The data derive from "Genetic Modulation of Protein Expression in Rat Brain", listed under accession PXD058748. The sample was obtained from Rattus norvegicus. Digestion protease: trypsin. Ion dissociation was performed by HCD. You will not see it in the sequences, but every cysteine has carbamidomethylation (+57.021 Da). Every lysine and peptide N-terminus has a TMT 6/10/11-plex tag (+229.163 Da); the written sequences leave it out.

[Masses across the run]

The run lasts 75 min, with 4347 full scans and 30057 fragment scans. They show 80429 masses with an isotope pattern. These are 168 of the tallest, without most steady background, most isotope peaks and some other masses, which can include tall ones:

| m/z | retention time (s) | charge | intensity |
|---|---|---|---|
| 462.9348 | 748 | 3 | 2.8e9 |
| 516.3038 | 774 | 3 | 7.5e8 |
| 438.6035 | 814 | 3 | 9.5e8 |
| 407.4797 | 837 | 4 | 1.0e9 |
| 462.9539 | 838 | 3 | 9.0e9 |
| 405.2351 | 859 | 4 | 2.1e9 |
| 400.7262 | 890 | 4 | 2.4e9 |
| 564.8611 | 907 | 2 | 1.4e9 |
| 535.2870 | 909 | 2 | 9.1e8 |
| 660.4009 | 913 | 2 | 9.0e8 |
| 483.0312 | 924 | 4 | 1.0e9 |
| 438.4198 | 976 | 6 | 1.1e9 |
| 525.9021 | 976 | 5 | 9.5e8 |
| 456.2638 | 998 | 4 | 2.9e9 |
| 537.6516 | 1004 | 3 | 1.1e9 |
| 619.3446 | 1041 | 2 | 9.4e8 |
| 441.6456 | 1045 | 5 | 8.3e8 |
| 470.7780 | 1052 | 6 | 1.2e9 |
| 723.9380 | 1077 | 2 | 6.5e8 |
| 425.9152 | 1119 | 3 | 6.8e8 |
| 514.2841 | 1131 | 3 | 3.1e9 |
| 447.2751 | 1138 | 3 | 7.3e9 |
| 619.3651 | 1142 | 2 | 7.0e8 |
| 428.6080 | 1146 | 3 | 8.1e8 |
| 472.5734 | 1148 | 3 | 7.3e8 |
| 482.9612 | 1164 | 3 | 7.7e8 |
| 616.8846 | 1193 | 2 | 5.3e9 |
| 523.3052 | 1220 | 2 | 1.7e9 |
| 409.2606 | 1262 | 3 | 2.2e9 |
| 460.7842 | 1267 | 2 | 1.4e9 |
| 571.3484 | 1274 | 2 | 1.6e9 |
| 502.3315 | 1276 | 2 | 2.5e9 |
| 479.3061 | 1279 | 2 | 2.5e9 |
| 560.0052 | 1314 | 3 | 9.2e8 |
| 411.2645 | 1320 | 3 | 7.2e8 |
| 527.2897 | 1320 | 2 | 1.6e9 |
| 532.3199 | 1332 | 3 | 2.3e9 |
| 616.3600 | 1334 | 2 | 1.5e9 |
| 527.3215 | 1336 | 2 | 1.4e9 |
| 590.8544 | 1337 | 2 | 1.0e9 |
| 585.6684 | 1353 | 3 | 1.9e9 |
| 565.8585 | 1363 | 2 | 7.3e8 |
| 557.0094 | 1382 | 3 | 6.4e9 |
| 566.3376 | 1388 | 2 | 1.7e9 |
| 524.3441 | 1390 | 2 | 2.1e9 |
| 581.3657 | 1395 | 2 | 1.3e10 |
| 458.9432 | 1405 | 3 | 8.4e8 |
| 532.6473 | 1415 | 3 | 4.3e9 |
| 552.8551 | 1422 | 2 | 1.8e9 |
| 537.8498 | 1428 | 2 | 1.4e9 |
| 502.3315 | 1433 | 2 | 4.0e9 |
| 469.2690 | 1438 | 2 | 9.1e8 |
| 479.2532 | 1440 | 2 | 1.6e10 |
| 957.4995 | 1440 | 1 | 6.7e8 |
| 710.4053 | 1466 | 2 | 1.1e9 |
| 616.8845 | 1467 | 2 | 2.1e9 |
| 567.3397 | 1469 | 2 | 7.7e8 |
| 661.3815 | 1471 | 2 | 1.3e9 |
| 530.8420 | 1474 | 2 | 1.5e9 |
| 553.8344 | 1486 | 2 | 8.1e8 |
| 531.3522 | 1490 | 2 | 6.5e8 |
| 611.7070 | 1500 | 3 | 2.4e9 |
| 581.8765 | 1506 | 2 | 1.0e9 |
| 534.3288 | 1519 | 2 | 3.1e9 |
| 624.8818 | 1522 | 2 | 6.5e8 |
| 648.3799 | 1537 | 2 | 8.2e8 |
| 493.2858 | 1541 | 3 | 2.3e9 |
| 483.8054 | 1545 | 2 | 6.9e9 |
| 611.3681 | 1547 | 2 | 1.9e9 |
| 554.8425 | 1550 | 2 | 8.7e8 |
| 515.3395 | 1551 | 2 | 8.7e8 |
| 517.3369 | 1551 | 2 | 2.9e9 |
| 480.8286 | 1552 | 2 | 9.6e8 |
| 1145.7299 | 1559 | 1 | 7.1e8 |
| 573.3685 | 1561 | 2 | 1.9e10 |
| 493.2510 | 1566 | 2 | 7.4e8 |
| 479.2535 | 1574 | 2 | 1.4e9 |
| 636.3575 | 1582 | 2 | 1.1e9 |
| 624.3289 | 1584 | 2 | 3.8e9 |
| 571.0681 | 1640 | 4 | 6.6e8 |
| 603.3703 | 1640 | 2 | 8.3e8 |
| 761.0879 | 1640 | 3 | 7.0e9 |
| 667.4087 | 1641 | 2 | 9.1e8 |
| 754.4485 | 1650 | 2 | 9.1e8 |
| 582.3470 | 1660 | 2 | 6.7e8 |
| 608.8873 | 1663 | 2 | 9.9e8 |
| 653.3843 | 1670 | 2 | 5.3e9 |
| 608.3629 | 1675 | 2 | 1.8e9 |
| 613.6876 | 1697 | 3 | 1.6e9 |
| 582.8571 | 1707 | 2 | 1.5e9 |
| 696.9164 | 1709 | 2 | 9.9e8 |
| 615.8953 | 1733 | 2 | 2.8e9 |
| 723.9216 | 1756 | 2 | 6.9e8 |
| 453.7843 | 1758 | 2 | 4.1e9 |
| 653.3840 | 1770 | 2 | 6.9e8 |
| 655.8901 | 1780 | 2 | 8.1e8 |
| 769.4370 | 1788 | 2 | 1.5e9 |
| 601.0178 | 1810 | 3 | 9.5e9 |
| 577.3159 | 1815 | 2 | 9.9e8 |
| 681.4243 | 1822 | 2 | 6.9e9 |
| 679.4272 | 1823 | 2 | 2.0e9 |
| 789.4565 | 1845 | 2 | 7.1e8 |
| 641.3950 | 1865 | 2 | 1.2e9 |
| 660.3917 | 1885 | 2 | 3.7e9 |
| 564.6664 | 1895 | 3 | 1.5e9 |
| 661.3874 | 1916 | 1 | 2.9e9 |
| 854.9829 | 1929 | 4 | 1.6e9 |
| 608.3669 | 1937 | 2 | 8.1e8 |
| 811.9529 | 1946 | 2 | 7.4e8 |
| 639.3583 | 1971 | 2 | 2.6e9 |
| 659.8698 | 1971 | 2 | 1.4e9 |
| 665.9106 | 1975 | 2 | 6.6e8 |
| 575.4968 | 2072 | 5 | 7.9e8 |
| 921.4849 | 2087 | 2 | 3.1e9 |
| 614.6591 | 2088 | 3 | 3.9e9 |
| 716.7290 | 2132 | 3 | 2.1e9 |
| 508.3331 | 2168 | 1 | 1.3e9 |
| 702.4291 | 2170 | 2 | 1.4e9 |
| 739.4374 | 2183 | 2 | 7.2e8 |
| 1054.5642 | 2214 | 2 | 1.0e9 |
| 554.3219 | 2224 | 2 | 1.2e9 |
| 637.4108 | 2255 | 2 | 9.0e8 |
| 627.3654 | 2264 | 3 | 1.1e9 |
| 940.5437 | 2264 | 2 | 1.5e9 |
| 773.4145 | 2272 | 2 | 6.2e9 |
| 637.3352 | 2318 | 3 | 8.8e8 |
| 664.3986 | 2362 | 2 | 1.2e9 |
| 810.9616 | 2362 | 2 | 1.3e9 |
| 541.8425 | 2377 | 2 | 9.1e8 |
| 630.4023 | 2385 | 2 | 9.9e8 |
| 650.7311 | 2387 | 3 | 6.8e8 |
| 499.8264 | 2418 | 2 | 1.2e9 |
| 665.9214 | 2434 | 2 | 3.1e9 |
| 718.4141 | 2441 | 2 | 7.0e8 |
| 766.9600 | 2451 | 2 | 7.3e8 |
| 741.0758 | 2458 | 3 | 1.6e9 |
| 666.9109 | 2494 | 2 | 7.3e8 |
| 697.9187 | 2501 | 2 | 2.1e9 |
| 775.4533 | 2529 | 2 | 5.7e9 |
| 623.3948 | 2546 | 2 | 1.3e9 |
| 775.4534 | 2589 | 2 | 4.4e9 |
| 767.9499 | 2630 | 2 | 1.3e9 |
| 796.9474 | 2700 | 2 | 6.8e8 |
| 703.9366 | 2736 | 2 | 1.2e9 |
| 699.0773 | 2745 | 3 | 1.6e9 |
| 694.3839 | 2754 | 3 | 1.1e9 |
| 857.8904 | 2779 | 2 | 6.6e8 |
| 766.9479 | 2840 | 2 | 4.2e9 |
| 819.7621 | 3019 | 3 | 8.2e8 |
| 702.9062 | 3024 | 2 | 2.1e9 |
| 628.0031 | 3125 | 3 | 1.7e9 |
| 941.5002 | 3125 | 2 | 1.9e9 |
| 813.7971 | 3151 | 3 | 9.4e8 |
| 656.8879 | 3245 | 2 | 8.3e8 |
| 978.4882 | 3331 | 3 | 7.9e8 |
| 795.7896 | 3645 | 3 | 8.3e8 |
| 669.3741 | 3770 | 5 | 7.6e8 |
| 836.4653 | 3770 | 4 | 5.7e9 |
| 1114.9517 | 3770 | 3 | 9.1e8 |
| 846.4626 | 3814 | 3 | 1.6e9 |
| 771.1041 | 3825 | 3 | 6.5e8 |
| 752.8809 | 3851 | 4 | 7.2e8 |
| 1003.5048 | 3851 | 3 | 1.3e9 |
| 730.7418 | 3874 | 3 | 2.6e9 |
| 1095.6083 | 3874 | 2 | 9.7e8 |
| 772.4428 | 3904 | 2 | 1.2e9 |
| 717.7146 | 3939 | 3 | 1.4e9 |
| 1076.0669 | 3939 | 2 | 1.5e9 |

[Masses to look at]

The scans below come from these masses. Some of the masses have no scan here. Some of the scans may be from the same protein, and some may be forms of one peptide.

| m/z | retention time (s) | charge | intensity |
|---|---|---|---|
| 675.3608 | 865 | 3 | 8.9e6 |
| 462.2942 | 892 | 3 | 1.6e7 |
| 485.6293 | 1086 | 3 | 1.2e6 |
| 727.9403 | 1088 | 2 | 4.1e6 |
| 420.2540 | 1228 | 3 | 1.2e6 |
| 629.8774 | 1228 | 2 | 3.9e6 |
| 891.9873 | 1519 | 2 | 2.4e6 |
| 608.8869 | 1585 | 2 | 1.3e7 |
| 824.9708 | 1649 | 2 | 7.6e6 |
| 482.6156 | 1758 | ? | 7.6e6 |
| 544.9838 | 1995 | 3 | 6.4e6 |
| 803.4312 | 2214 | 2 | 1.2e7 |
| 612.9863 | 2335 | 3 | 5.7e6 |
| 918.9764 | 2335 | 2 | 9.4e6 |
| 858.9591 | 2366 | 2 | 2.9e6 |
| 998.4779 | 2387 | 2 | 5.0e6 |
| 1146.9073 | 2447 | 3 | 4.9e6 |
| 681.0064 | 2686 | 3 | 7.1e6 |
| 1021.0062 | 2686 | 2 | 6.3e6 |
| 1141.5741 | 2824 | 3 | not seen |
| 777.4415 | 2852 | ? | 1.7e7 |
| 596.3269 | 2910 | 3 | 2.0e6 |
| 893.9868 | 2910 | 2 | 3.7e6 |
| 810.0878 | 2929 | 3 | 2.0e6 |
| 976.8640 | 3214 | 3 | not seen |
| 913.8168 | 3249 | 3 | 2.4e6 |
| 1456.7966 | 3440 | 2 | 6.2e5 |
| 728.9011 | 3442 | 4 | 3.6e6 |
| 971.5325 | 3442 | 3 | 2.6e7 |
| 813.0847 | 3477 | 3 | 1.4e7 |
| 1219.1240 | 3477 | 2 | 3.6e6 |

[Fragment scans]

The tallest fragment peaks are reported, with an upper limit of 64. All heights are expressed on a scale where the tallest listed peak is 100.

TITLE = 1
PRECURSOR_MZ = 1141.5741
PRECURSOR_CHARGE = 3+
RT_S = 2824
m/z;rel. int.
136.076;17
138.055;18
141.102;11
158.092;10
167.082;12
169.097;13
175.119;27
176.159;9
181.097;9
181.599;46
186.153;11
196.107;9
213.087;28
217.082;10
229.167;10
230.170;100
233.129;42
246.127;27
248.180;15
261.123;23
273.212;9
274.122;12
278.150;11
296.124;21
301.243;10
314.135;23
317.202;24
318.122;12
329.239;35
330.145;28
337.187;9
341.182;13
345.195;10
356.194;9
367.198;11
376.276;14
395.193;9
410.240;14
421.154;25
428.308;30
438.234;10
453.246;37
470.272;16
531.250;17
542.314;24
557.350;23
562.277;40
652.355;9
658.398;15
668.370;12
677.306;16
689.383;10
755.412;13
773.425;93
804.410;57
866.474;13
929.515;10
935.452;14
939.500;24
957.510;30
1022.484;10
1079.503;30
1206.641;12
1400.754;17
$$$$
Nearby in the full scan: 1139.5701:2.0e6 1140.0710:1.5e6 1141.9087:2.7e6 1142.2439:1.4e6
Top hit: SPGAFDMSGVGGSLAESVGSPPPAATPTPTPPTR
Match confidence: 0.90
Interpreted peaks: [(230.170, "whole tag"), (804.410, "b6"), (453.246, "y4-NH3"), (1079.503, "b9"), (175.119, "y1"), (542.314, "b4"), (317.202, "b1"), (1400.754, "y14"), (470.272, "y4"), (935.452, "b7"), (866.474, "y8"), (341.182, "internal VGSP"), (668.370, "y6"), (1206.641, "y12"), (438.234, "internal PPAAT"), (158.092, "y1-NH3"), (689.383, "b5"), (1022.484, "b8"), (356.194, "y3-NH3"), (652.355, "y13(2+)"), (337.187, "internal PPAA")]

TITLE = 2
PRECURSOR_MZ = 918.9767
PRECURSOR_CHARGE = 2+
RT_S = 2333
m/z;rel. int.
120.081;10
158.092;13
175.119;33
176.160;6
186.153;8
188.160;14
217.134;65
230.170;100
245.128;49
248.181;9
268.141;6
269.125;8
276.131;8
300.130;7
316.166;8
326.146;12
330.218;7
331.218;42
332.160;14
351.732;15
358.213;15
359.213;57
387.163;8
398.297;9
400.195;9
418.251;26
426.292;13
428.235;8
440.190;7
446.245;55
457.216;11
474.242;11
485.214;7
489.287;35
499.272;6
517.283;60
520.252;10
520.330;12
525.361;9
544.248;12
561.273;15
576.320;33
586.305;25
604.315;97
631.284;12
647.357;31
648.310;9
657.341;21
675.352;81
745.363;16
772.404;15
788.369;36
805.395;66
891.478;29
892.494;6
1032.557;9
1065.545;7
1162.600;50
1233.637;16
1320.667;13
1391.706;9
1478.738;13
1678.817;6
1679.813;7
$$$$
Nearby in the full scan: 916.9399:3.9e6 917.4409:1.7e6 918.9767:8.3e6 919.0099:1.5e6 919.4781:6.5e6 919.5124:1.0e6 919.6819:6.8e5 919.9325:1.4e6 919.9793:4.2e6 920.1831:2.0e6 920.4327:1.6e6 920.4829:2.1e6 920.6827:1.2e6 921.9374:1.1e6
Top hit: ESASAPFIPFSGGGQR
Match confidence: 0.99
Interpreted peaks: [(230.170, "whole tag"), (604.315, "b4"), (675.352, "b5"), (805.395, "y8"), (217.134, "internal PF-CO"), (517.283, "b3"), (359.213, "b1"), (446.245, "b2"), (1162.600, "y11"), (245.128, "internal PF"), (331.218, "a1"), (788.369, "y8-NH3"), (489.287, "a3"), (175.119, "y1"), (576.320, "a4"), (647.357, "a5"), (418.251, "a2"), (586.305, "b4-H2O"), (657.341, "b5-H2O"), (1233.637, "y12"), (561.273, "y6"), (772.404, "b6"), (358.213, "internal PFI"), (332.160, "internal PFS"), (158.092, "y1-NH3"), (1478.738, "y15"), (1320.667, "y13"), (544.248, "y6-NH3"), (457.216, "y5-NH3"), (474.242, "y5"), (120.081, "imm(F)"), (1391.706, "y14"), (1032.557, "b8"), (400.195, "y4-NH3"), (428.235, "b2-H2O"), (316.166, "internal APF"), (1065.545, "y10"), (300.130, "internal GGGQ"), (499.272, "b3-H2O")]

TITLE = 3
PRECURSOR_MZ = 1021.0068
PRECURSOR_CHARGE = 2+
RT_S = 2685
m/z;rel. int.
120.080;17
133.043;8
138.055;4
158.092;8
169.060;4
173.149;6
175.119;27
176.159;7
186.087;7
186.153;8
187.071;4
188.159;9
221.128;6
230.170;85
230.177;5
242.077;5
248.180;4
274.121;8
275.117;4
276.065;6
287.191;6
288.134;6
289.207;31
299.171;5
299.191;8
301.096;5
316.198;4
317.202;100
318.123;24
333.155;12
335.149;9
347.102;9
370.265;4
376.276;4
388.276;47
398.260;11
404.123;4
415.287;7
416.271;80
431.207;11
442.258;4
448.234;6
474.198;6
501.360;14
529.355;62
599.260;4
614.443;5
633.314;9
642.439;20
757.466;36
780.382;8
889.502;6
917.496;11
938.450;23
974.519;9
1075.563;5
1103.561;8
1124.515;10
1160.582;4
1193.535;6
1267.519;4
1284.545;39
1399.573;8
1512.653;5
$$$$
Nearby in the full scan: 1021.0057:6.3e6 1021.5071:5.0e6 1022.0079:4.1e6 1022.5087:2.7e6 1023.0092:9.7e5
Top hit: SVLLDCGEGTFGQLCR
Match confidence: 0.99
Interpreted peaks: [(317.202, "b1"), (230.170, "whole tag"), (416.271, "b2"), (529.355, "b3"), (388.276, "a2"), (1284.545, "y11"), (757.466, "b5"), (289.207, "a1"), (175.119, "y1"), (318.123, "y2-NH3"), (938.450, "y8"), (642.439, "b4"), (120.080, "imm(F)"), (501.360, "a3"), (333.155, "internal FGQ"), (917.496, "b6"), (431.207, "y3-NH3"), (398.260, "b2-H2O"), (1124.515, "y10"), (974.519, "b7"), (335.149, "y2"), (347.102, "internal CGE"), (633.314, "y5"), (1399.573, "y12"), (158.092, "y1-NH3"), (780.382, "y6"), (133.043, "imm(C(cam))"), (1103.561, "b8"), (274.121, "internal LC"), (186.087, "internal GQ"), (276.065, "internal DC"), (448.234, "y3"), (889.502, "a6"), (1512.653, "y13"), (614.443, "a4"), (299.171, "internal GQL"), (1075.563, "a8"), (1160.582, "b9"), (169.060, "internal GE-H2O"), (1267.519, "y11-NH3"), (404.123, "internal CGEG"), (187.071, "internal GE")]

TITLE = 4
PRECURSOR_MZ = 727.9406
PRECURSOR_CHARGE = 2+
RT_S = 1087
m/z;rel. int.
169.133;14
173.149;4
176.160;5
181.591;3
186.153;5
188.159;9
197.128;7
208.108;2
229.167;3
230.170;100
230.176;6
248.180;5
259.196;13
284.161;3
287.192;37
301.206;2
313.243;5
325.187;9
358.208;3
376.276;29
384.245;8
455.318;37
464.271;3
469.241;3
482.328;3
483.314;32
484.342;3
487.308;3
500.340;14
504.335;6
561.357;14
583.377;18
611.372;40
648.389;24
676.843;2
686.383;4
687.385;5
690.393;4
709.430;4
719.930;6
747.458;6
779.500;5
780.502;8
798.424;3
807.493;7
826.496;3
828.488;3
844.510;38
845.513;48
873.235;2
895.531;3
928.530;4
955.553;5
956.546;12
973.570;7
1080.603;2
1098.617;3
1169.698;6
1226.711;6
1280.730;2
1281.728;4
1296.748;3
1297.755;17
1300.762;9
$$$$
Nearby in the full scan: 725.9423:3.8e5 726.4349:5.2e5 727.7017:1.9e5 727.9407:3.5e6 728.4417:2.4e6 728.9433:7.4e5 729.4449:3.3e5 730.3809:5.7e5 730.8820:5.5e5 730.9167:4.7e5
Top hit: GPVQPVSGQK
Match confidence: 0.99
Interpreted peaks: [(230.170, "whole tag"), (611.372, "b4"), (844.510, "y6"), (287.192, "b1"), (455.318, "a3"), (483.314, "b3"), (376.276, "y1"), (648.389, "y4"), (583.377, "a4"), (561.357, "y3"), (169.133, "internal PV-CO"), (259.196, "a1"), (325.187, "internal PVQ"), (384.245, "b2"), (807.493, "b6"), (197.128, "internal PV"), (504.335, "y2"), (747.458, "y5"), (779.500, "a6"), (826.496, "y6-H2O"), (487.308, "y2-NH3"), (469.241, "internal PVSGQ"), (284.161, "internal PVS")]

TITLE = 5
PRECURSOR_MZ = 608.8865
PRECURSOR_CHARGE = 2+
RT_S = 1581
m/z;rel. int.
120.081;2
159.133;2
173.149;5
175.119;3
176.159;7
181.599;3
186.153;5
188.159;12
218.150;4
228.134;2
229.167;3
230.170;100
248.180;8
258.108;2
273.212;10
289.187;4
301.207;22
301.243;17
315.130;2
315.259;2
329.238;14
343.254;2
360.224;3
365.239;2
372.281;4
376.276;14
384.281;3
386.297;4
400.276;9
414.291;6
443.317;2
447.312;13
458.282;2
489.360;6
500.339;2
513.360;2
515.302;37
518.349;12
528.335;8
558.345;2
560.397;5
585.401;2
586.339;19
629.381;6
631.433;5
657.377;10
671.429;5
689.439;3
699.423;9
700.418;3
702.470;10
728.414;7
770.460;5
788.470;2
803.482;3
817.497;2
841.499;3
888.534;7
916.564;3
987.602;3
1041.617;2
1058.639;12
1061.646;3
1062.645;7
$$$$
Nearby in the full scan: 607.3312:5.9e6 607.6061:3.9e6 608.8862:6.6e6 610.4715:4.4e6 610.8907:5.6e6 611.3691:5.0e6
Top hit: ALNEALK
Match confidence: 0.90
Interpreted peaks: [(230.170, "whole tag"), (301.207, "b1"), (376.276, "y1"), (273.212, "a1"), (657.377, "b4"), (528.335, "b3"), (728.414, "b5"), (414.291, "b2"), (489.360, "y2"), (629.381, "a4"), (560.397, "y3"), (671.429, "y4-H2O"), (386.297, "a2"), (916.564, "y6"), (700.418, "a5"), (841.499, "b6"), (689.439, "y4"), (803.482, "y5"), (500.339, "a3"), (315.130, "internal NEA")]

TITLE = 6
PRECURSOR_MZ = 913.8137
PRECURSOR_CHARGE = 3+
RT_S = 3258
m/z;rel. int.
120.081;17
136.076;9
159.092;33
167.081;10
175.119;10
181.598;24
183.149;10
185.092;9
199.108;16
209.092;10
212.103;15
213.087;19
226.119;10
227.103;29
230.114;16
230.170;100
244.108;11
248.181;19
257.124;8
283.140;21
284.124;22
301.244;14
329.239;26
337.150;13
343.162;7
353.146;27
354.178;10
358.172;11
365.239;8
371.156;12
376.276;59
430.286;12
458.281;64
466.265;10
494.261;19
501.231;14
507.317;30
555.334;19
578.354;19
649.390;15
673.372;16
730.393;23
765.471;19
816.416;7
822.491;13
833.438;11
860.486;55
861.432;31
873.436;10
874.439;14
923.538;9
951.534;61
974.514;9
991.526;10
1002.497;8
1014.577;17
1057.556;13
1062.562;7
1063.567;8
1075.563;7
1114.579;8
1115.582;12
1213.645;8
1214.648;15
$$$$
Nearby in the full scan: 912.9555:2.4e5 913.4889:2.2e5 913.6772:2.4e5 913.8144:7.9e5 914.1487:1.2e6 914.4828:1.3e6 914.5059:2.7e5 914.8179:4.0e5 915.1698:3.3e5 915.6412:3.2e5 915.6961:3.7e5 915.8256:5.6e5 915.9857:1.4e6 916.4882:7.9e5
Top hit: VEPPLGEPEGSLGWAMPNAAMK
Match confidence: 0.99
Interpreted peaks: [(230.170, "whole tag"), (458.281, "b2"), (951.534, "b7"), (376.276, "y1"), (860.486, "y6"), (159.092, "imm(W)"), (507.317, "y2"), (329.239, "b1"), (284.124, "internal GEP"), (283.140, "internal PNA"), (494.261, "internal PPLGE"), (765.471, "b5"), (555.334, "b3"), (578.354, "y3"), (649.390, "y4"), (301.244, "a1"), (822.491, "b6"), (430.286, "a2"), (371.156, "internal PEGS"), (991.526, "y7"), (354.178, "internal PNAA"), (923.538, "a7"), (257.124, "internal NAA"), (1063.567, "y8 isotope"), (1062.562, "y8")]
Probable co-eluting peptide: TNLDGMITVQLPDVPANENIK [z=3] - b4 673.372, b5 730.393, b6 861.432, b7 974.514, y7 1014.577, b8 1075.563

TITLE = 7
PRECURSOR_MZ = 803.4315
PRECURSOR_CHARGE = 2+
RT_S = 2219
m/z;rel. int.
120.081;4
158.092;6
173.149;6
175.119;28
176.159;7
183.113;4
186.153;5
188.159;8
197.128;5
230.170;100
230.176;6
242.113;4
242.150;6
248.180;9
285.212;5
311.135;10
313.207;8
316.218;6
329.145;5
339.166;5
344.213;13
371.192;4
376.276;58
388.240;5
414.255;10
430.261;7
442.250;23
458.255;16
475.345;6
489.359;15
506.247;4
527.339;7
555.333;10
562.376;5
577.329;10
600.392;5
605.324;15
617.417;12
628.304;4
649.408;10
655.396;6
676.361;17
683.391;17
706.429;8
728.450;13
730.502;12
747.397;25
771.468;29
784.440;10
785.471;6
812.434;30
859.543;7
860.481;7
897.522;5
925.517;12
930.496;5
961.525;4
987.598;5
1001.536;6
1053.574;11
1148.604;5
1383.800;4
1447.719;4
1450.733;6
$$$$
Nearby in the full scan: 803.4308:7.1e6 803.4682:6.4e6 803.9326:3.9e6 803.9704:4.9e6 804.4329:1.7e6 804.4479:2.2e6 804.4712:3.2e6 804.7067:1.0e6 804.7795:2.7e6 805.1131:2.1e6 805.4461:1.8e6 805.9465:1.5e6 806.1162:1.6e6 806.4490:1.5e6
Top hit: NNFAALTNLQDR
Match confidence: 0.99
Interpreted peaks: [(230.170, "whole tag"), (175.119, "y1"), (747.397, "b5"), (676.361, "b4"), (458.255, "b2"), (605.324, "b3"), (344.213, "b1"), (577.329, "a3"), (860.481, "b6"), (430.261, "a2"), (316.218, "a1"), (1001.536, "y9"), (158.092, "y1-NH3"), (930.496, "y8"), (1148.604, "y10"), (961.525, "b7"), (120.081, "imm(F)"), (628.304, "y5-NH3")]
Probable co-eluting peptide: M(ox)ELQEIQLK [z=2] - y1 376.276, y2 489.359, b2 506.247, y3 617.417, y4 730.502, y5 859.543, y6 987.598

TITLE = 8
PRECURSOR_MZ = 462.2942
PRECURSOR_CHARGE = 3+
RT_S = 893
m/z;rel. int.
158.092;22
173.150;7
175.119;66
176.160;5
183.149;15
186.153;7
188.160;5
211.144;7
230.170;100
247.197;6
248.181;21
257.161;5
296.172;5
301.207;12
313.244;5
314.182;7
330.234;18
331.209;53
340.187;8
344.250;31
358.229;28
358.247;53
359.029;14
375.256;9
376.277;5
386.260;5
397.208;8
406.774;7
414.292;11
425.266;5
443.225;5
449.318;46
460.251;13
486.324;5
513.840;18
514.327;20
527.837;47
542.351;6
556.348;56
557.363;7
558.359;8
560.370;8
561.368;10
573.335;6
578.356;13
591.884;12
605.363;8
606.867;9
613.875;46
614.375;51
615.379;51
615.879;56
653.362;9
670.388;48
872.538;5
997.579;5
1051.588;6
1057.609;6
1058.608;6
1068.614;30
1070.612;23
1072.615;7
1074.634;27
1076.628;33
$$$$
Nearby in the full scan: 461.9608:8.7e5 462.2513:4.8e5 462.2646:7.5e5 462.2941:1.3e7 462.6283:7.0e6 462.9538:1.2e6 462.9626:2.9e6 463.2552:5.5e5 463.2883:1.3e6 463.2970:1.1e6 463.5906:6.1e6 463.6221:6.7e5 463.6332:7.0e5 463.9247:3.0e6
Top hit: QKPIEGVR
Match confidence: 0.99
Interpreted peaks: [(230.170, "whole tag"), (175.119, "y1"), (556.348, "b6(2+)"), (331.209, "y3"), (358.247, "b2(2+)"), (670.388, "y6"), (527.837, "b5(2+)"), (358.229, "b1"), (158.092, "y1-NH3"), (514.327, "y7(2+)"), (330.234, "a1"), (460.251, "y4"), (653.362, "y6-NH3"), (340.187, "internal PIE"), (397.208, "internal PIEG"), (406.774, "b3(2+)"), (314.182, "y3-NH3"), (573.335, "y5"), (443.225, "y4-NH3"), (257.161, "y2-NH3")]

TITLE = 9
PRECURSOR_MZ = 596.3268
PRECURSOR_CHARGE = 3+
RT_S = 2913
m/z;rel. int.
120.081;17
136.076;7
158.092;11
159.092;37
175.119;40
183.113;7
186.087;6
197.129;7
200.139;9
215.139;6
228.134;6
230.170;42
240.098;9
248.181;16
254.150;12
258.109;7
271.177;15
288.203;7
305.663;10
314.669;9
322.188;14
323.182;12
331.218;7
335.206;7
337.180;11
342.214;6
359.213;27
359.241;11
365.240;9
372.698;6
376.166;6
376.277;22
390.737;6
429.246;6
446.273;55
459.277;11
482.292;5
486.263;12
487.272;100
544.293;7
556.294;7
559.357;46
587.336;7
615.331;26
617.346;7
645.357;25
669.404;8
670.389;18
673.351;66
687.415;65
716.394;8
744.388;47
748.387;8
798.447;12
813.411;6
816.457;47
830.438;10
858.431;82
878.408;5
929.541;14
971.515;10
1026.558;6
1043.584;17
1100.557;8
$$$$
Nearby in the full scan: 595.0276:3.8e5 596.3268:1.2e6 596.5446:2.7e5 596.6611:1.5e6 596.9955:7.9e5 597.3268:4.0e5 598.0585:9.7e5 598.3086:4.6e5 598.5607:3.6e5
Top hit: EQWANLEQLSAIR
Match confidence: 0.99
Interpreted peaks: [(487.272, "b2"), (858.431, "b5"), (673.351, "b3"), (687.415, "y6"), (446.273, "y4"), (744.388, "b4"), (816.457, "y7"), (559.357, "y5"), (230.170, "whole tag"), (175.119, "y1"), (159.092, "imm(W)"), (359.213, "b1"), (645.357, "a3"), (670.389, "y6-NH3"), (1043.584, "y9"), (271.177, "y2-NH3"), (929.541, "y8"), (798.447, "y7-H2O"), (459.277, "a2"), (359.241, "y3"), (158.092, "y1-NH3"), (971.515, "b6"), (830.438, "a5"), (240.098, "internal EQ-H2O"), (200.139, "internal NL-CO"), (716.394, "a4"), (1100.557, "b7"), (669.404, "y6-H2O"), (258.109, "internal EQ"), (288.203, "y2"), (335.206, "y6-H2O(2+)"), (331.218, "a1"), (186.087, "internal AN"), (228.134, "internal NL"), (342.214, "y3-NH3"), (429.246, "y4-NH3"), (1026.558, "y9-NH3")]

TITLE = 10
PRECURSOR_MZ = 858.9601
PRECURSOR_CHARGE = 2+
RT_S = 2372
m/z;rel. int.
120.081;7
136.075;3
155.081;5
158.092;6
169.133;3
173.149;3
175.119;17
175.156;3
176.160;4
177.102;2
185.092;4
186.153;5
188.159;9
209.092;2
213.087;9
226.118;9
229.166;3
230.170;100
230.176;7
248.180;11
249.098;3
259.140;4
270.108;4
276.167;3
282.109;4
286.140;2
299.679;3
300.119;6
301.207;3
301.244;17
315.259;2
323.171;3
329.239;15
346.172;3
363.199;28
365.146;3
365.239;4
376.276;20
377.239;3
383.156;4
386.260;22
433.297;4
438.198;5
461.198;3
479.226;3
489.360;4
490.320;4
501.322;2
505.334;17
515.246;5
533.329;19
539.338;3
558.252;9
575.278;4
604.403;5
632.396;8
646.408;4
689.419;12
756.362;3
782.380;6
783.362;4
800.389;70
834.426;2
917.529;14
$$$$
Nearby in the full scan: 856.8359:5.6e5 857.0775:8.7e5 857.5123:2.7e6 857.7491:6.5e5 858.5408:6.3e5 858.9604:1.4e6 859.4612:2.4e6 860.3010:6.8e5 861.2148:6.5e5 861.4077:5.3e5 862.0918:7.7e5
Top hit: VGFVGLDPGAPDSTR
Match confidence: 0.99
Interpreted peaks: [(230.170, "whole tag"), (800.389, "y8"), (363.199, "y3"), (386.260, "b2"), (533.329, "b3"), (505.334, "a3"), (175.119, "y1"), (301.244, "a1"), (329.239, "b1"), (917.529, "b7"), (689.419, "b5"), (558.252, "y5-NH3"), (226.118, "internal PGA"), (213.087, "internal DP"), (632.396, "b4"), (120.081, "imm(F)"), (158.092, "y1-NH3"), (782.380, "y8-H2O"), (300.119, "internal PDS"), (604.403, "a4"), (438.198, "internal PGAPD"), (155.081, "internal PG"), (185.092, "internal DP-CO"), (259.140, "y2-NH3"), (783.362, "y8-NH3"), (575.278, "y5"), (270.108, "internal DPG"), (282.109, "internal PDS-H2O"), (461.198, "y4-NH3"), (323.171, "internal PGAP"), (346.172, "y3-NH3"), (276.167, "y2"), (286.140, "internal GLD")]

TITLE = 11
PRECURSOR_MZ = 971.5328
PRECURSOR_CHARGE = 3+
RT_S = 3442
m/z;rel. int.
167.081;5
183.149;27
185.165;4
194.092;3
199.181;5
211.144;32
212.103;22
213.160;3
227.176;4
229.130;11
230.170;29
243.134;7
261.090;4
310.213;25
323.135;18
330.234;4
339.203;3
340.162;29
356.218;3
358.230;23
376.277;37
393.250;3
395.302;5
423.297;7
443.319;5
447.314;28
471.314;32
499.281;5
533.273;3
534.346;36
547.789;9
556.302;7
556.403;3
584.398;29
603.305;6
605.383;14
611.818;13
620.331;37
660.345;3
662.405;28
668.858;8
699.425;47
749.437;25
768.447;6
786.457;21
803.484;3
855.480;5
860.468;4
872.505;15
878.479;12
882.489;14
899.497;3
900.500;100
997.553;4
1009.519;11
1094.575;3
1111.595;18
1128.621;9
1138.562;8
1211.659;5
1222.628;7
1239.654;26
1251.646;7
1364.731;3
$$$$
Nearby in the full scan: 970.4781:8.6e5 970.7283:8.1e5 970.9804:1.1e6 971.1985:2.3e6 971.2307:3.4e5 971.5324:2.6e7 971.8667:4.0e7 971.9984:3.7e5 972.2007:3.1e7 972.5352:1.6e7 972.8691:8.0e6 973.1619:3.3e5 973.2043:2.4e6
Top hit: QLIDSNPNQPLVILEMESGASAK
Match confidence: 0.99
Interpreted peaks: [(900.500, "b6"), (699.425, "b4"), (376.277, "y1"), (534.346, "y3"), (471.314, "b2"), (211.144, "internal PL"), (340.162, "internal PNQ"), (230.170, "whole tag"), (584.398, "b3"), (447.314, "y2"), (662.405, "y5"), (183.149, "internal PL-CO"), (1239.654, "b9"), (310.213, "internal PLV"), (749.437, "y6"), (358.230, "b1"), (212.103, "internal NP"), (786.457, "b5"), (1111.595, "b8"), (872.505, "a6"), (882.489, "b6-H2O"), (605.383, "y4"), (878.479, "y7"), (1009.519, "y8"), (1138.562, "y9"), (243.134, "internal LE"), (1222.628, "b9-NH3"), (423.297, "internal PLVI"), (1251.646, "y10"), (768.447, "b5-H2O"), (443.319, "a2"), (1211.659, "a9"), (199.181, "internal LI-CO"), (185.165, "internal LV-CO"), (330.234, "a1"), (860.468, "y7-H2O"), (227.176, "internal LI"), (261.090, "internal EM"), (997.553, "b7"), (1364.731, "y11"), (339.203, "internal QPL"), (213.160, "internal LV"), (556.403, "a3"), (356.218, "internal ILE"), (1094.575, "b8-NH3")]

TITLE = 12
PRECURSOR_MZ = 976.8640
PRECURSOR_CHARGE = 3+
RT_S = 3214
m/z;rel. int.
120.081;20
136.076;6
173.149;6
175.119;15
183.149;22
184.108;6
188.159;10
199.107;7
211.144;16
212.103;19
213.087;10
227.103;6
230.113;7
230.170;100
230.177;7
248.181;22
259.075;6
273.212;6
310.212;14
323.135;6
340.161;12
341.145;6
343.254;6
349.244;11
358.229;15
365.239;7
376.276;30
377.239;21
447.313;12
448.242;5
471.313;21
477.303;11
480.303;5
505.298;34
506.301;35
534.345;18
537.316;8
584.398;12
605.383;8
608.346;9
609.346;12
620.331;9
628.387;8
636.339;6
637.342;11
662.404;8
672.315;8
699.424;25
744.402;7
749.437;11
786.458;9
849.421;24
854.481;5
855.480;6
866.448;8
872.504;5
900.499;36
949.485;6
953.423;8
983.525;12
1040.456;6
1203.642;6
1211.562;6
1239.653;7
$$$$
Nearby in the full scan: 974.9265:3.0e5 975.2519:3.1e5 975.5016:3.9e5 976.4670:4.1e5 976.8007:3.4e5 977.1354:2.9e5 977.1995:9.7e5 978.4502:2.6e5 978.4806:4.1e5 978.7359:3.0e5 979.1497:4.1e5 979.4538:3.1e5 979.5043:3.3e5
Against scan 11, the neutral mass is about 15.99 Da heavier. Shared peaks include scan 11's b6, b9, y1, y2, y3, y4, y5 and y6.
Top hit: QLIDSNPNQPLVILEM(ox)ESGASAK
Match confidence: 0.99
Interpreted peaks: [(230.170, "whole tag"), (900.499, "b6"), (376.276, "y1"), (699.424, "b4"), (471.313, "b2"), (212.103, "internal ASA-H2O"), (534.345, "y3"), (358.229, "b1"), (310.212, "internal PLV"), (584.398, "b3"), (447.313, "y2"), (340.161, "internal PNQ"), (749.437, "y6"), (786.458, "b5"), (662.404, "y5"), (605.383, "y4"), (1239.653, "b9"), (230.113, "internal ASA"), (1203.642, "y10-CH4SO"), (872.504, "a6")]

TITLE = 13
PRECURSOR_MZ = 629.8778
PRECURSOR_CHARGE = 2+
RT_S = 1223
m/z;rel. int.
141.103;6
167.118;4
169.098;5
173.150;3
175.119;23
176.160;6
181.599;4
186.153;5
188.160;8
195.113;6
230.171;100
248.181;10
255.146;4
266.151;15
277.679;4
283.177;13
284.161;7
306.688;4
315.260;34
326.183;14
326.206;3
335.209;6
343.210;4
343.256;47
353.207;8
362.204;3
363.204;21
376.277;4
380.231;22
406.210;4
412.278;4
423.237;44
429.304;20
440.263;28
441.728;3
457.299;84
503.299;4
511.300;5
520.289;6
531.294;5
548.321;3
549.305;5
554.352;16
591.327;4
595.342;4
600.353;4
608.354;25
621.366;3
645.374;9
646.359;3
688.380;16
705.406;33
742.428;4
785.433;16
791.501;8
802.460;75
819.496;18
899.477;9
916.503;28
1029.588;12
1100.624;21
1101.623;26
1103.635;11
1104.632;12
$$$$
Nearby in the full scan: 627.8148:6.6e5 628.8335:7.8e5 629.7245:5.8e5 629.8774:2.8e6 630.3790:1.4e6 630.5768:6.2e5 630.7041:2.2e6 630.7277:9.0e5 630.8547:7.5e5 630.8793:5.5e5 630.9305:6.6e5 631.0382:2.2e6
Top hit: LNPPPAPPAR
Match confidence: 0.99
Interpreted peaks: [(230.171, "whole tag"), (457.299, "b2"), (802.460, "y8"), (343.256, "b1"), (423.237, "y4-NH3"), (315.260, "a1"), (705.406, "y7"), (440.263, "y4"), (916.503, "y9"), (608.354, "y6"), (175.119, "y1"), (363.204, "internal PPPA"), (429.304, "a2"), (819.496, "b6"), (554.352, "b3"), (688.380, "y7-NH3"), (785.433, "y8-NH3"), (266.151, "internal PPA"), (326.183, "y3-NH3"), (899.477, "y9-NH3"), (791.501, "a6"), (353.207, "y7(2+)"), (195.113, "internal PP"), (141.103, "internal PA-CO"), (169.098, "internal PA"), (531.294, "internal PPAPPA"), (511.300, "y5"), (406.210, "internal NPPP"), (167.118, "internal PP-CO"), (343.210, "y3"), (591.327, "y6-NH3"), (621.366, "p-NH3(2+)")]

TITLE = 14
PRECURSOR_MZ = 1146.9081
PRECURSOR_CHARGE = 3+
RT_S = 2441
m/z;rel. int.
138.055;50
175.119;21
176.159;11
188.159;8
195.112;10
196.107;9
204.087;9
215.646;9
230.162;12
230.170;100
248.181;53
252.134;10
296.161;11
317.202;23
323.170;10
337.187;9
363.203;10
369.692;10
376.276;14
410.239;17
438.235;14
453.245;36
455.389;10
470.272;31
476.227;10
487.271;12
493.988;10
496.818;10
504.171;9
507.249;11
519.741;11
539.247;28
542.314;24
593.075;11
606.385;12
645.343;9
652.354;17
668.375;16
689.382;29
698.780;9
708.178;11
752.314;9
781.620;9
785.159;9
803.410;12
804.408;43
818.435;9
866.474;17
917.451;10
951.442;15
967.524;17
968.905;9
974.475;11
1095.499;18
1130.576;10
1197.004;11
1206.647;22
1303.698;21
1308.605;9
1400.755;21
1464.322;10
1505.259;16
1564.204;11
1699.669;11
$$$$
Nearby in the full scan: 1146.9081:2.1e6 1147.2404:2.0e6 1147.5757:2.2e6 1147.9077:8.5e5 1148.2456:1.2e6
Against scan 1, the neutral mass is about 16.00 Da heavier. Recurring here: that scan's b6, y1, y4, y6, y8, y12, y13(2+) and y14. Moved by the same mass: scan 1's b7 to 951.442, b9 to 1095.499.
Top hit: SPGAFDM(ox)SGVGGSLAESVGSPPPAATPTPTPPTR
Match confidence: 0.90
Interpreted peaks: [(230.170, "whole tag"), (804.408, "b6"), (453.245, "y4-NH3"), (470.272, "y4"), (689.382, "b5"), (542.314, "b4"), (317.202, "b1"), (1206.647, "y12"), (175.119, "y1"), (1400.755, "y14"), (1303.698, "y13"), (1095.499, "b9"), (967.524, "y9"), (866.474, "y8"), (652.354, "y13(2+)"), (668.375, "y6"), (951.442, "b7"), (438.235, "internal PPAAT"), (296.161, "internal PTP"), (974.475, "b8-CH4SO"), (363.203, "internal PPPA"), (1308.605, "b12"), (337.187, "internal PPAA")]

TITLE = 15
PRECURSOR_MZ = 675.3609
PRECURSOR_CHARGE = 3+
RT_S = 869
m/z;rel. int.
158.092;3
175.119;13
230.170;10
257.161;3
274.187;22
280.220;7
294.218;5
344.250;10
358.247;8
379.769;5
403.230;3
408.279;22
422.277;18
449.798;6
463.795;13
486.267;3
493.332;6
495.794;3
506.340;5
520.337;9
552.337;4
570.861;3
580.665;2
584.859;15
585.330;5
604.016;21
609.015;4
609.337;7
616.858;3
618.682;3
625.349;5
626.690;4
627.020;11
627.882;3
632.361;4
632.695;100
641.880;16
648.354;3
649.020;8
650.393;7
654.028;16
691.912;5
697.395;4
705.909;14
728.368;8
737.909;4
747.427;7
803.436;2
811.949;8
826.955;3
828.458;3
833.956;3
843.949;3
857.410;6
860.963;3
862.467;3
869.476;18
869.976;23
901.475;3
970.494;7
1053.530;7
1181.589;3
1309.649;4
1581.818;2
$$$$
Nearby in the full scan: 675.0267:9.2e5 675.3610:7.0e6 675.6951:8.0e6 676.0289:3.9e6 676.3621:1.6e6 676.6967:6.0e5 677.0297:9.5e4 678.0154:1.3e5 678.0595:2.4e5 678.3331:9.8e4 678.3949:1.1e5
Top hit: KQQM(ox)LENQM(ox)EVR
Match confidence: 0.99
Interpreted peaks: [(274.187, "y2"), (422.277, "b3(2+)"), (654.028, "p-CH4SO(3+)"), (175.119, "y1"), (230.170, "whole tag"), (358.247, "b2(2+)"), (728.368, "y6-CH4SO"), (970.494, "y8-CH4SO"), (857.410, "y7-CH4SO"), (294.218, "b1(2+)"), (552.337, "b5(2+)"), (737.909, "b8(2+)"), (616.858, "b6(2+)"), (158.092, "y1-NH3"), (495.794, "b4(2+)"), (486.267, "y4-CH4SO"), (403.230, "y3"), (257.161, "y2-NH3")]

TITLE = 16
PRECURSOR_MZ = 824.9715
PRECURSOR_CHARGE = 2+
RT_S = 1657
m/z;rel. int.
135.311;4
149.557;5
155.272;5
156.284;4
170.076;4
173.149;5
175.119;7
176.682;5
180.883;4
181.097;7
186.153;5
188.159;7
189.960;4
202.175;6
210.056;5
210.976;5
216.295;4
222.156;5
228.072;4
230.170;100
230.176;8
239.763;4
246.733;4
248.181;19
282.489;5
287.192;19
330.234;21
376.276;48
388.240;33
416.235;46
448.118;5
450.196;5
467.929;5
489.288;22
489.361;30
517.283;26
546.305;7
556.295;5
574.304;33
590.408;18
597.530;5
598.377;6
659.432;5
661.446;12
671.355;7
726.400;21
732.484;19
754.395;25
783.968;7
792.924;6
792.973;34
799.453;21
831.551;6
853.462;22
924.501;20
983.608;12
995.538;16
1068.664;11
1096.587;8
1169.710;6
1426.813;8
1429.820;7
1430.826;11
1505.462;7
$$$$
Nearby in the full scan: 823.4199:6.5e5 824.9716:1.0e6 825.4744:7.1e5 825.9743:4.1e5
Top hit: GETGPM(ox)VAATLK
Match confidence: 0.99
Interpreted peaks: [(230.170, "whole tag"), (376.276, "y1"), (416.235, "b2"), (792.973, "p-CH4SO(2+)"), (574.304, "b4"), (388.240, "a2"), (489.361, "y2"), (517.283, "b3"), (754.395, "b6-CH4SO"), (853.462, "b7-CH4SO"), (489.288, "a3"), (924.501, "b8-CH4SO"), (287.192, "b1"), (732.484, "y5"), (590.408, "y3"), (995.538, "b9-CH4SO"), (661.446, "y4"), (1068.664, "y9-CH4SO"), (1096.587, "b10-CH4SO"), (671.355, "b5"), (546.305, "a4"), (831.551, "y6"), (1169.710, "y10-CH4SO"), (556.295, "b4-H2O")]

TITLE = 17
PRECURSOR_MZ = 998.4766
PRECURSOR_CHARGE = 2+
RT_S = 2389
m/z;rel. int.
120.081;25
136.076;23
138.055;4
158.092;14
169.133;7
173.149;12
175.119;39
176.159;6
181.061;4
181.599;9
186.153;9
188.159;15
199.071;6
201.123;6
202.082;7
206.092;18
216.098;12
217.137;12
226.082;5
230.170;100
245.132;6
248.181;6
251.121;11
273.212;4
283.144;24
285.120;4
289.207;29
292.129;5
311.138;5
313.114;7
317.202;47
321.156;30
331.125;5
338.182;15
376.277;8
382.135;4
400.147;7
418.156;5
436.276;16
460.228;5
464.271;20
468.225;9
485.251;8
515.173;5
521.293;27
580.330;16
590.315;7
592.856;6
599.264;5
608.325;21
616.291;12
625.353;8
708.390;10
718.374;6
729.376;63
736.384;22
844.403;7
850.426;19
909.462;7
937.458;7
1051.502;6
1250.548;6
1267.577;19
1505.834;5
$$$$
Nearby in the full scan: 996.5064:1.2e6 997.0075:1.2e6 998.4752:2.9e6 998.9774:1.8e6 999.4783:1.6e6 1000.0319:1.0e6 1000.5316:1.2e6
Top hit: SFGSQNSNTDIMFYR
Match confidence: 0.99
Interpreted peaks: [(230.170, "whole tag"), (729.376, "y5"), (317.202, "b1"), (175.119, "y1"), (321.156, "y2-NH3"), (289.207, "a1"), (521.293, "b3"), (120.081, "imm(F)"), (283.144, "internal FY-CO"), (136.076, "imm(Y)"), (736.384, "b5"), (608.325, "b4"), (464.271, "b2"), (850.426, "b6"), (1267.577, "b10"), (580.330, "a4"), (436.276, "a2"), (338.182, "y2"), (158.092, "y1-NH3"), (217.137, "internal IM-CO"), (616.291, "y4"), (216.098, "internal SQ"), (708.390, "a5"), (468.225, "y3-NH3"), (485.251, "y3"), (202.082, "internal NS"), (844.403, "y6"), (313.114, "internal NTD-H2O"), (937.458, "b7"), (909.462, "a7"), (590.315, "b4-H2O"), (1250.548, "b10-NH3"), (1051.502, "b8"), (718.374, "b5-H2O"), (245.132, "internal IM"), (331.125, "internal NTD"), (292.129, "internal FGS"), (599.264, "y4-NH3"), (311.138, "internal FY"), (418.156, "internal SNTD")]

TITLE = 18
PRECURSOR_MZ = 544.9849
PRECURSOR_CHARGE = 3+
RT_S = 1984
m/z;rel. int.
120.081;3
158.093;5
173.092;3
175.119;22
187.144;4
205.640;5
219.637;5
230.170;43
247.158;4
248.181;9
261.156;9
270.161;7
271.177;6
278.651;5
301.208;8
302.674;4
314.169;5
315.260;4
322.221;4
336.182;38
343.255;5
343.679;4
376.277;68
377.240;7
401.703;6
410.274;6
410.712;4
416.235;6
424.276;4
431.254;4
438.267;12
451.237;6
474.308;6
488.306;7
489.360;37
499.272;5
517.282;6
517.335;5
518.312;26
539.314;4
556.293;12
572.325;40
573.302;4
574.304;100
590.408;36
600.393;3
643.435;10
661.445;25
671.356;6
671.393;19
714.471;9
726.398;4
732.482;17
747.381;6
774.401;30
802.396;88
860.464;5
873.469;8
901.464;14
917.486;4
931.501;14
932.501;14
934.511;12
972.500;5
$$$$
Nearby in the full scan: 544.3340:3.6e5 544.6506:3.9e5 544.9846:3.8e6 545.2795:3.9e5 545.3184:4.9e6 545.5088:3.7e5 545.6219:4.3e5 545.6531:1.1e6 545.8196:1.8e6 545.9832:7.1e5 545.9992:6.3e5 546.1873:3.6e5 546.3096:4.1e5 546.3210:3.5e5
Relative to scan 16, the neutral mass is about 16.00 Da lighter. Recurring here: that scan's b3, b4, b5, y1, y2, y3, y4 and y5.
Top hit: GETGPMVAATLK
Match confidence: 0.99
Interpreted peaks: [(574.304, "b4"), (802.396, "b6"), (376.277, "y1"), (230.170, "whole tag"), (489.360, "y2"), (590.408, "y3"), (774.401, "a6"), (661.445, "y4"), (732.482, "y5"), (901.464, "b7"), (556.293, "b4-H2O"), (643.435, "y4-H2O"), (714.471, "y5-H2O"), (873.469, "a7"), (416.235, "b2"), (517.282, "b3"), (671.356, "b5"), (972.500, "b8"), (499.272, "b3-H2O"), (322.221, "y4-H2O(2+)"), (539.314, "p-NH3(3+)"), (173.092, "internal AT")]

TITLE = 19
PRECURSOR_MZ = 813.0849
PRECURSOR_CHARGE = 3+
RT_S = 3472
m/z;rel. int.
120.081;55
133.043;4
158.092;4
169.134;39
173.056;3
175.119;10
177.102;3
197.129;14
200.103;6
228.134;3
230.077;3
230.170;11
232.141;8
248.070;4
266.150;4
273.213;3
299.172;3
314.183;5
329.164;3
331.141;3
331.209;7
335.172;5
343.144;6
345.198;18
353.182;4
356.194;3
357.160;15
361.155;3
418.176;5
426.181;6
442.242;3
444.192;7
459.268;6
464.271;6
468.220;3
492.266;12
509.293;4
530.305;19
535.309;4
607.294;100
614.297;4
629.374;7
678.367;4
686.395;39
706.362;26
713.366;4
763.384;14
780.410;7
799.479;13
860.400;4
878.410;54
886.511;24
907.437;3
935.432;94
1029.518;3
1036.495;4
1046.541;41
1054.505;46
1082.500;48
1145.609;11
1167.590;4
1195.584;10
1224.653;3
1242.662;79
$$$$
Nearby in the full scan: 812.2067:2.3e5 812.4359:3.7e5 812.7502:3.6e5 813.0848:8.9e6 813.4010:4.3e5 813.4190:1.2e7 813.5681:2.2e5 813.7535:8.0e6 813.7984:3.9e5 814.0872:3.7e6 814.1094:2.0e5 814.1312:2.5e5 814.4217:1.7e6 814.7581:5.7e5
Top hit: DFDVGDGFIPVCSLGVAQVGR
Match confidence: 0.99
Interpreted peaks: [(607.294, "b3"), (935.432, "b7"), (1242.662, "y12"), (120.081, "imm(F)"), (878.410, "b6"), (1082.500, "b8"), (1054.505, "a8"), (1046.541, "y10"), (686.395, "y7"), (169.134, "internal PV-CO"), (706.362, "b4"), (886.511, "y9"), (530.305, "y5"), (345.198, "b1"), (357.160, "internal PVC"), (197.129, "internal PV"), (763.384, "b5"), (799.479, "y8"), (492.266, "b2"), (1145.609, "y11"), (230.170, "whole tag"), (175.119, "y1"), (1195.584, "b9"), (232.141, "y2"), (331.209, "y3"), (629.374, "y6"), (444.192, "internal PVCS"), (459.268, "y4"), (464.271, "a2"), (343.144, "internal CSL-H2O"), (200.103, "internal AQ"), (314.183, "y3-NH3"), (418.176, "internal CSLG"), (133.043, "imm(C(cam))"), (1167.590, "a9"), (678.367, "a4"), (248.070, "internal CS"), (158.092, "y1-NH3"), (860.400, "b6-H2O"), (614.297, "internal PVCSLG"), (356.194, "internal GVAQ"), (361.155, "internal CSL"), (1224.653, "y12-H2O"), (228.134, "internal QV"), (442.242, "y4-NH3"), (230.077, "internal GDG"), (173.056, "internal GD"), (907.437, "a7"), (299.172, "internal VAQ"), (1029.518, "y10-NH3")]

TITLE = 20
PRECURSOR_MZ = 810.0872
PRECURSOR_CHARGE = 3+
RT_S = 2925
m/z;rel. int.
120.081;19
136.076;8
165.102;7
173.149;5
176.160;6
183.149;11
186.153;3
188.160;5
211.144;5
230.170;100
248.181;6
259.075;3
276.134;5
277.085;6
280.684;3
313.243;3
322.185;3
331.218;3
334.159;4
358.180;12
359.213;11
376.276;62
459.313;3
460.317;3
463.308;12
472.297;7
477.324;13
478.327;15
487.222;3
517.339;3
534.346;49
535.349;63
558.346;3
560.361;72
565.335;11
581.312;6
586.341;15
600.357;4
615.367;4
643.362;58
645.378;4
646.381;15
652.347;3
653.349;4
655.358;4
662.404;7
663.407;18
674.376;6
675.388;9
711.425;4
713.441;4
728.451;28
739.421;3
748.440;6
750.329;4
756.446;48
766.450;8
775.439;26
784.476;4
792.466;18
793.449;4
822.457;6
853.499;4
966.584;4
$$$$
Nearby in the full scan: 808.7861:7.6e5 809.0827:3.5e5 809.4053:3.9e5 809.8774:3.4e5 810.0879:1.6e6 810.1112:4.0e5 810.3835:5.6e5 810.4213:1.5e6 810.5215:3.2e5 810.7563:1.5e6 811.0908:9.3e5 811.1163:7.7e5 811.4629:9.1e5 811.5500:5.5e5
Top hit: ELNGLPIM(ox)ESNYFDPSK
Match confidence: 0.99
Interpreted peaks: [(230.170, "whole tag"), (560.361, "y3"), (376.276, "y1"), (643.362, "b4"), (756.446, "b5"), (728.451, "a5"), (120.081, "imm(F)"), (586.341, "b3"), (463.308, "y2"), (358.180, "internal PIM(ox)"), (359.213, "b1"), (675.388, "y4"), (136.076, "imm(Y)"), (472.297, "b2"), (822.457, "y5"), (615.367, "a4"), (966.584, "b7"), (853.499, "b6"), (280.684, "y3(2+)"), (487.222, "internal PIM(ox)E"), (331.218, "a1"), (558.346, "a3"), (739.421, "b5-NH3")]

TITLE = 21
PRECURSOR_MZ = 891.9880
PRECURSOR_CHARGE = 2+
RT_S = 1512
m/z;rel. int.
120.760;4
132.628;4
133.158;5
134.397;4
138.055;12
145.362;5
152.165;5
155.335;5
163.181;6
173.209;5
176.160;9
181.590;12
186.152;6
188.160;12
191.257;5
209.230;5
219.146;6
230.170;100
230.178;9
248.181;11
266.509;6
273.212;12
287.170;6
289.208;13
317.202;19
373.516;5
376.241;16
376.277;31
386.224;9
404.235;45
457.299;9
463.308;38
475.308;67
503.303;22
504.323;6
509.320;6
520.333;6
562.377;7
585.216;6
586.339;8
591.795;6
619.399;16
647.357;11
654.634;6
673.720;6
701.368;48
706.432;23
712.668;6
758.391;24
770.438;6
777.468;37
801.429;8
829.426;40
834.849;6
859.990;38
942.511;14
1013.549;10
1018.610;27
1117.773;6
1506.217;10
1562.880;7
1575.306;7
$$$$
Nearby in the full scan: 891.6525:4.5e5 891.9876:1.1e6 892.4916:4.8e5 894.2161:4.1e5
Top hit: SSVM(ox)DGAIASGVSK
Match confidence: 0.99
Interpreted peaks: [(230.170, "whole tag"), (475.308, "a3"), (701.368, "b5-CH4SO"), (404.235, "b2"), (829.426, "b7-CH4SO"), (463.308, "y2"), (859.990, "p-CH4SO(2+)"), (777.468, "y6"), (376.277, "y1"), (1018.610, "y9"), (758.391, "b6-CH4SO"), (706.432, "y5"), (503.303, "b3"), (317.202, "b1"), (619.399, "y4"), (376.241, "a2"), (942.511, "b8-CH4SO"), (289.208, "a1"), (1013.549, "b9-CH4SO"), (386.224, "b2-H2O"), (586.339, "b4-CH4SO"), (562.377, "y3")]

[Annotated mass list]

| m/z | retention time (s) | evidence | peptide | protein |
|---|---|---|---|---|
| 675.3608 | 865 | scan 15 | KQQM(ox)LENQM(ox)EVR | Sptbn1 |
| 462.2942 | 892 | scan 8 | QKPIEGVR | Nubpl |
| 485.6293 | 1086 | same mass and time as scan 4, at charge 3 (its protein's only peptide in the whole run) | GPVQPVSGQK | Tpgs2 (rests on one peptide) |
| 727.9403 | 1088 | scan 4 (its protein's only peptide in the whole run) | GPVQPVSGQK | Tpgs2 (rests on one peptide) |
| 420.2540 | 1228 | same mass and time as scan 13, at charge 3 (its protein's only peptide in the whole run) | LNPPPAPPAR | Wipf3 (rests on one peptide) |
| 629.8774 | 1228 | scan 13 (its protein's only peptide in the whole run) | LNPPPAPPAR | Wipf3 (rests on one peptide) |
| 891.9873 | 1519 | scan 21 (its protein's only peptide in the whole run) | SSVM(ox)DGAIASGVSK | Wdr20 (rests on one peptide) |
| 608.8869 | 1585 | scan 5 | ALNEALK | Aars1 |
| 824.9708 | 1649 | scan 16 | GETGPM(ox)VAATLK | Ryr2 |
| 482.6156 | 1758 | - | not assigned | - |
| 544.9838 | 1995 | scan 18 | GETGPMVAATLK | Ryr2 |
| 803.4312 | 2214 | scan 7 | NNFAALTNLQDR | Pde4d |
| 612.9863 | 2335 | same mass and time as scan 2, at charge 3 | ESASAPFIPFSGGGQR | Aspscr1 |
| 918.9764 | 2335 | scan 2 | ESASAPFIPFSGGGQR | Aspscr1 |
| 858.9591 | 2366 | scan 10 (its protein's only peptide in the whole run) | VGFVGLDPGAPDSTR | Kcnq2 (rests on one peptide) |
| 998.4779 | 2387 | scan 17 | SFGSQNSNTDIMFYR | Ryr2 |
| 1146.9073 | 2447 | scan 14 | SPGAFDM(ox)SGVGGSLAESVGSPPPAATPTPTPPTR | Epn1 |
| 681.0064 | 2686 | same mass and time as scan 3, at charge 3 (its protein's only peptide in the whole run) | SVLLDCGEGTFGQLCR | Elac2 (rests on one peptide) |
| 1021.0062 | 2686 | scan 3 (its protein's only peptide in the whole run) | SVLLDCGEGTFGQLCR | Elac2 (rests on one peptide) |
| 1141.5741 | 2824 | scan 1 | SPGAFDMSGVGGSLAESVGSPPPAATPTPTPPTR | Epn1 |
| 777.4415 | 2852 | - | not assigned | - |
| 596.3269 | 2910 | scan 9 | EQWANLEQLSAIR | Sptbn1 |
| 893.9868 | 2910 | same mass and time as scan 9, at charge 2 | EQWANLEQLSAIR | Sptbn1 |
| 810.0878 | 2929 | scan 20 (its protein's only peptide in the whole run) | ELNGLPIM(ox)ESNYFDPSK | Ndufb11 (rests on one peptide) |
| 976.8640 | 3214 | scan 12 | QLIDSNPNQPLVILEM(ox)ESGASAK | Aars1 |
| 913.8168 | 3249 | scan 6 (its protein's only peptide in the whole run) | VEPPLGEPEGSLGWAMPNAAMK | RragB (rests on one peptide) |
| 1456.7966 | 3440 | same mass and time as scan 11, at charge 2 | QLIDSNPNQPLVILEMESGASAK | Aars1 |
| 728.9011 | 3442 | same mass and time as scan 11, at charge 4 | QLIDSNPNQPLVILEMESGASAK | Aars1 |
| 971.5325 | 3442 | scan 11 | QLIDSNPNQPLVILEMESGASAK | Aars1 |
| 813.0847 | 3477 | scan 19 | DFDVGDGFIPVCSLGVAQVGR | Ryr2 |
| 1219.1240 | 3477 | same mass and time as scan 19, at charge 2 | DFDVGDGFIPVCSLGVAQVGR | Ryr2 |

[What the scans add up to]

- Scans 5, 11 and 12: 2 peptides of Alanine--tRNA ligase, cytoplasmic (Aars1, P50475). These scans cover residues 847-876 of its 968 residues.
- Scans 9 and 15: 2 peptides of Spectrin beta chain (Sptbn1, A6JQC5). These scans cover residues 724-736 and 1421-1432 of its 2363 residues.
- Scans 16, 17, 18 and 19: 3 peptides of Ryanodine receptor 2 (Ryr2, B0LPN4). These scans cover residues 1187-1207, 1282-1296 and 3737-3748 of its 4955 residues.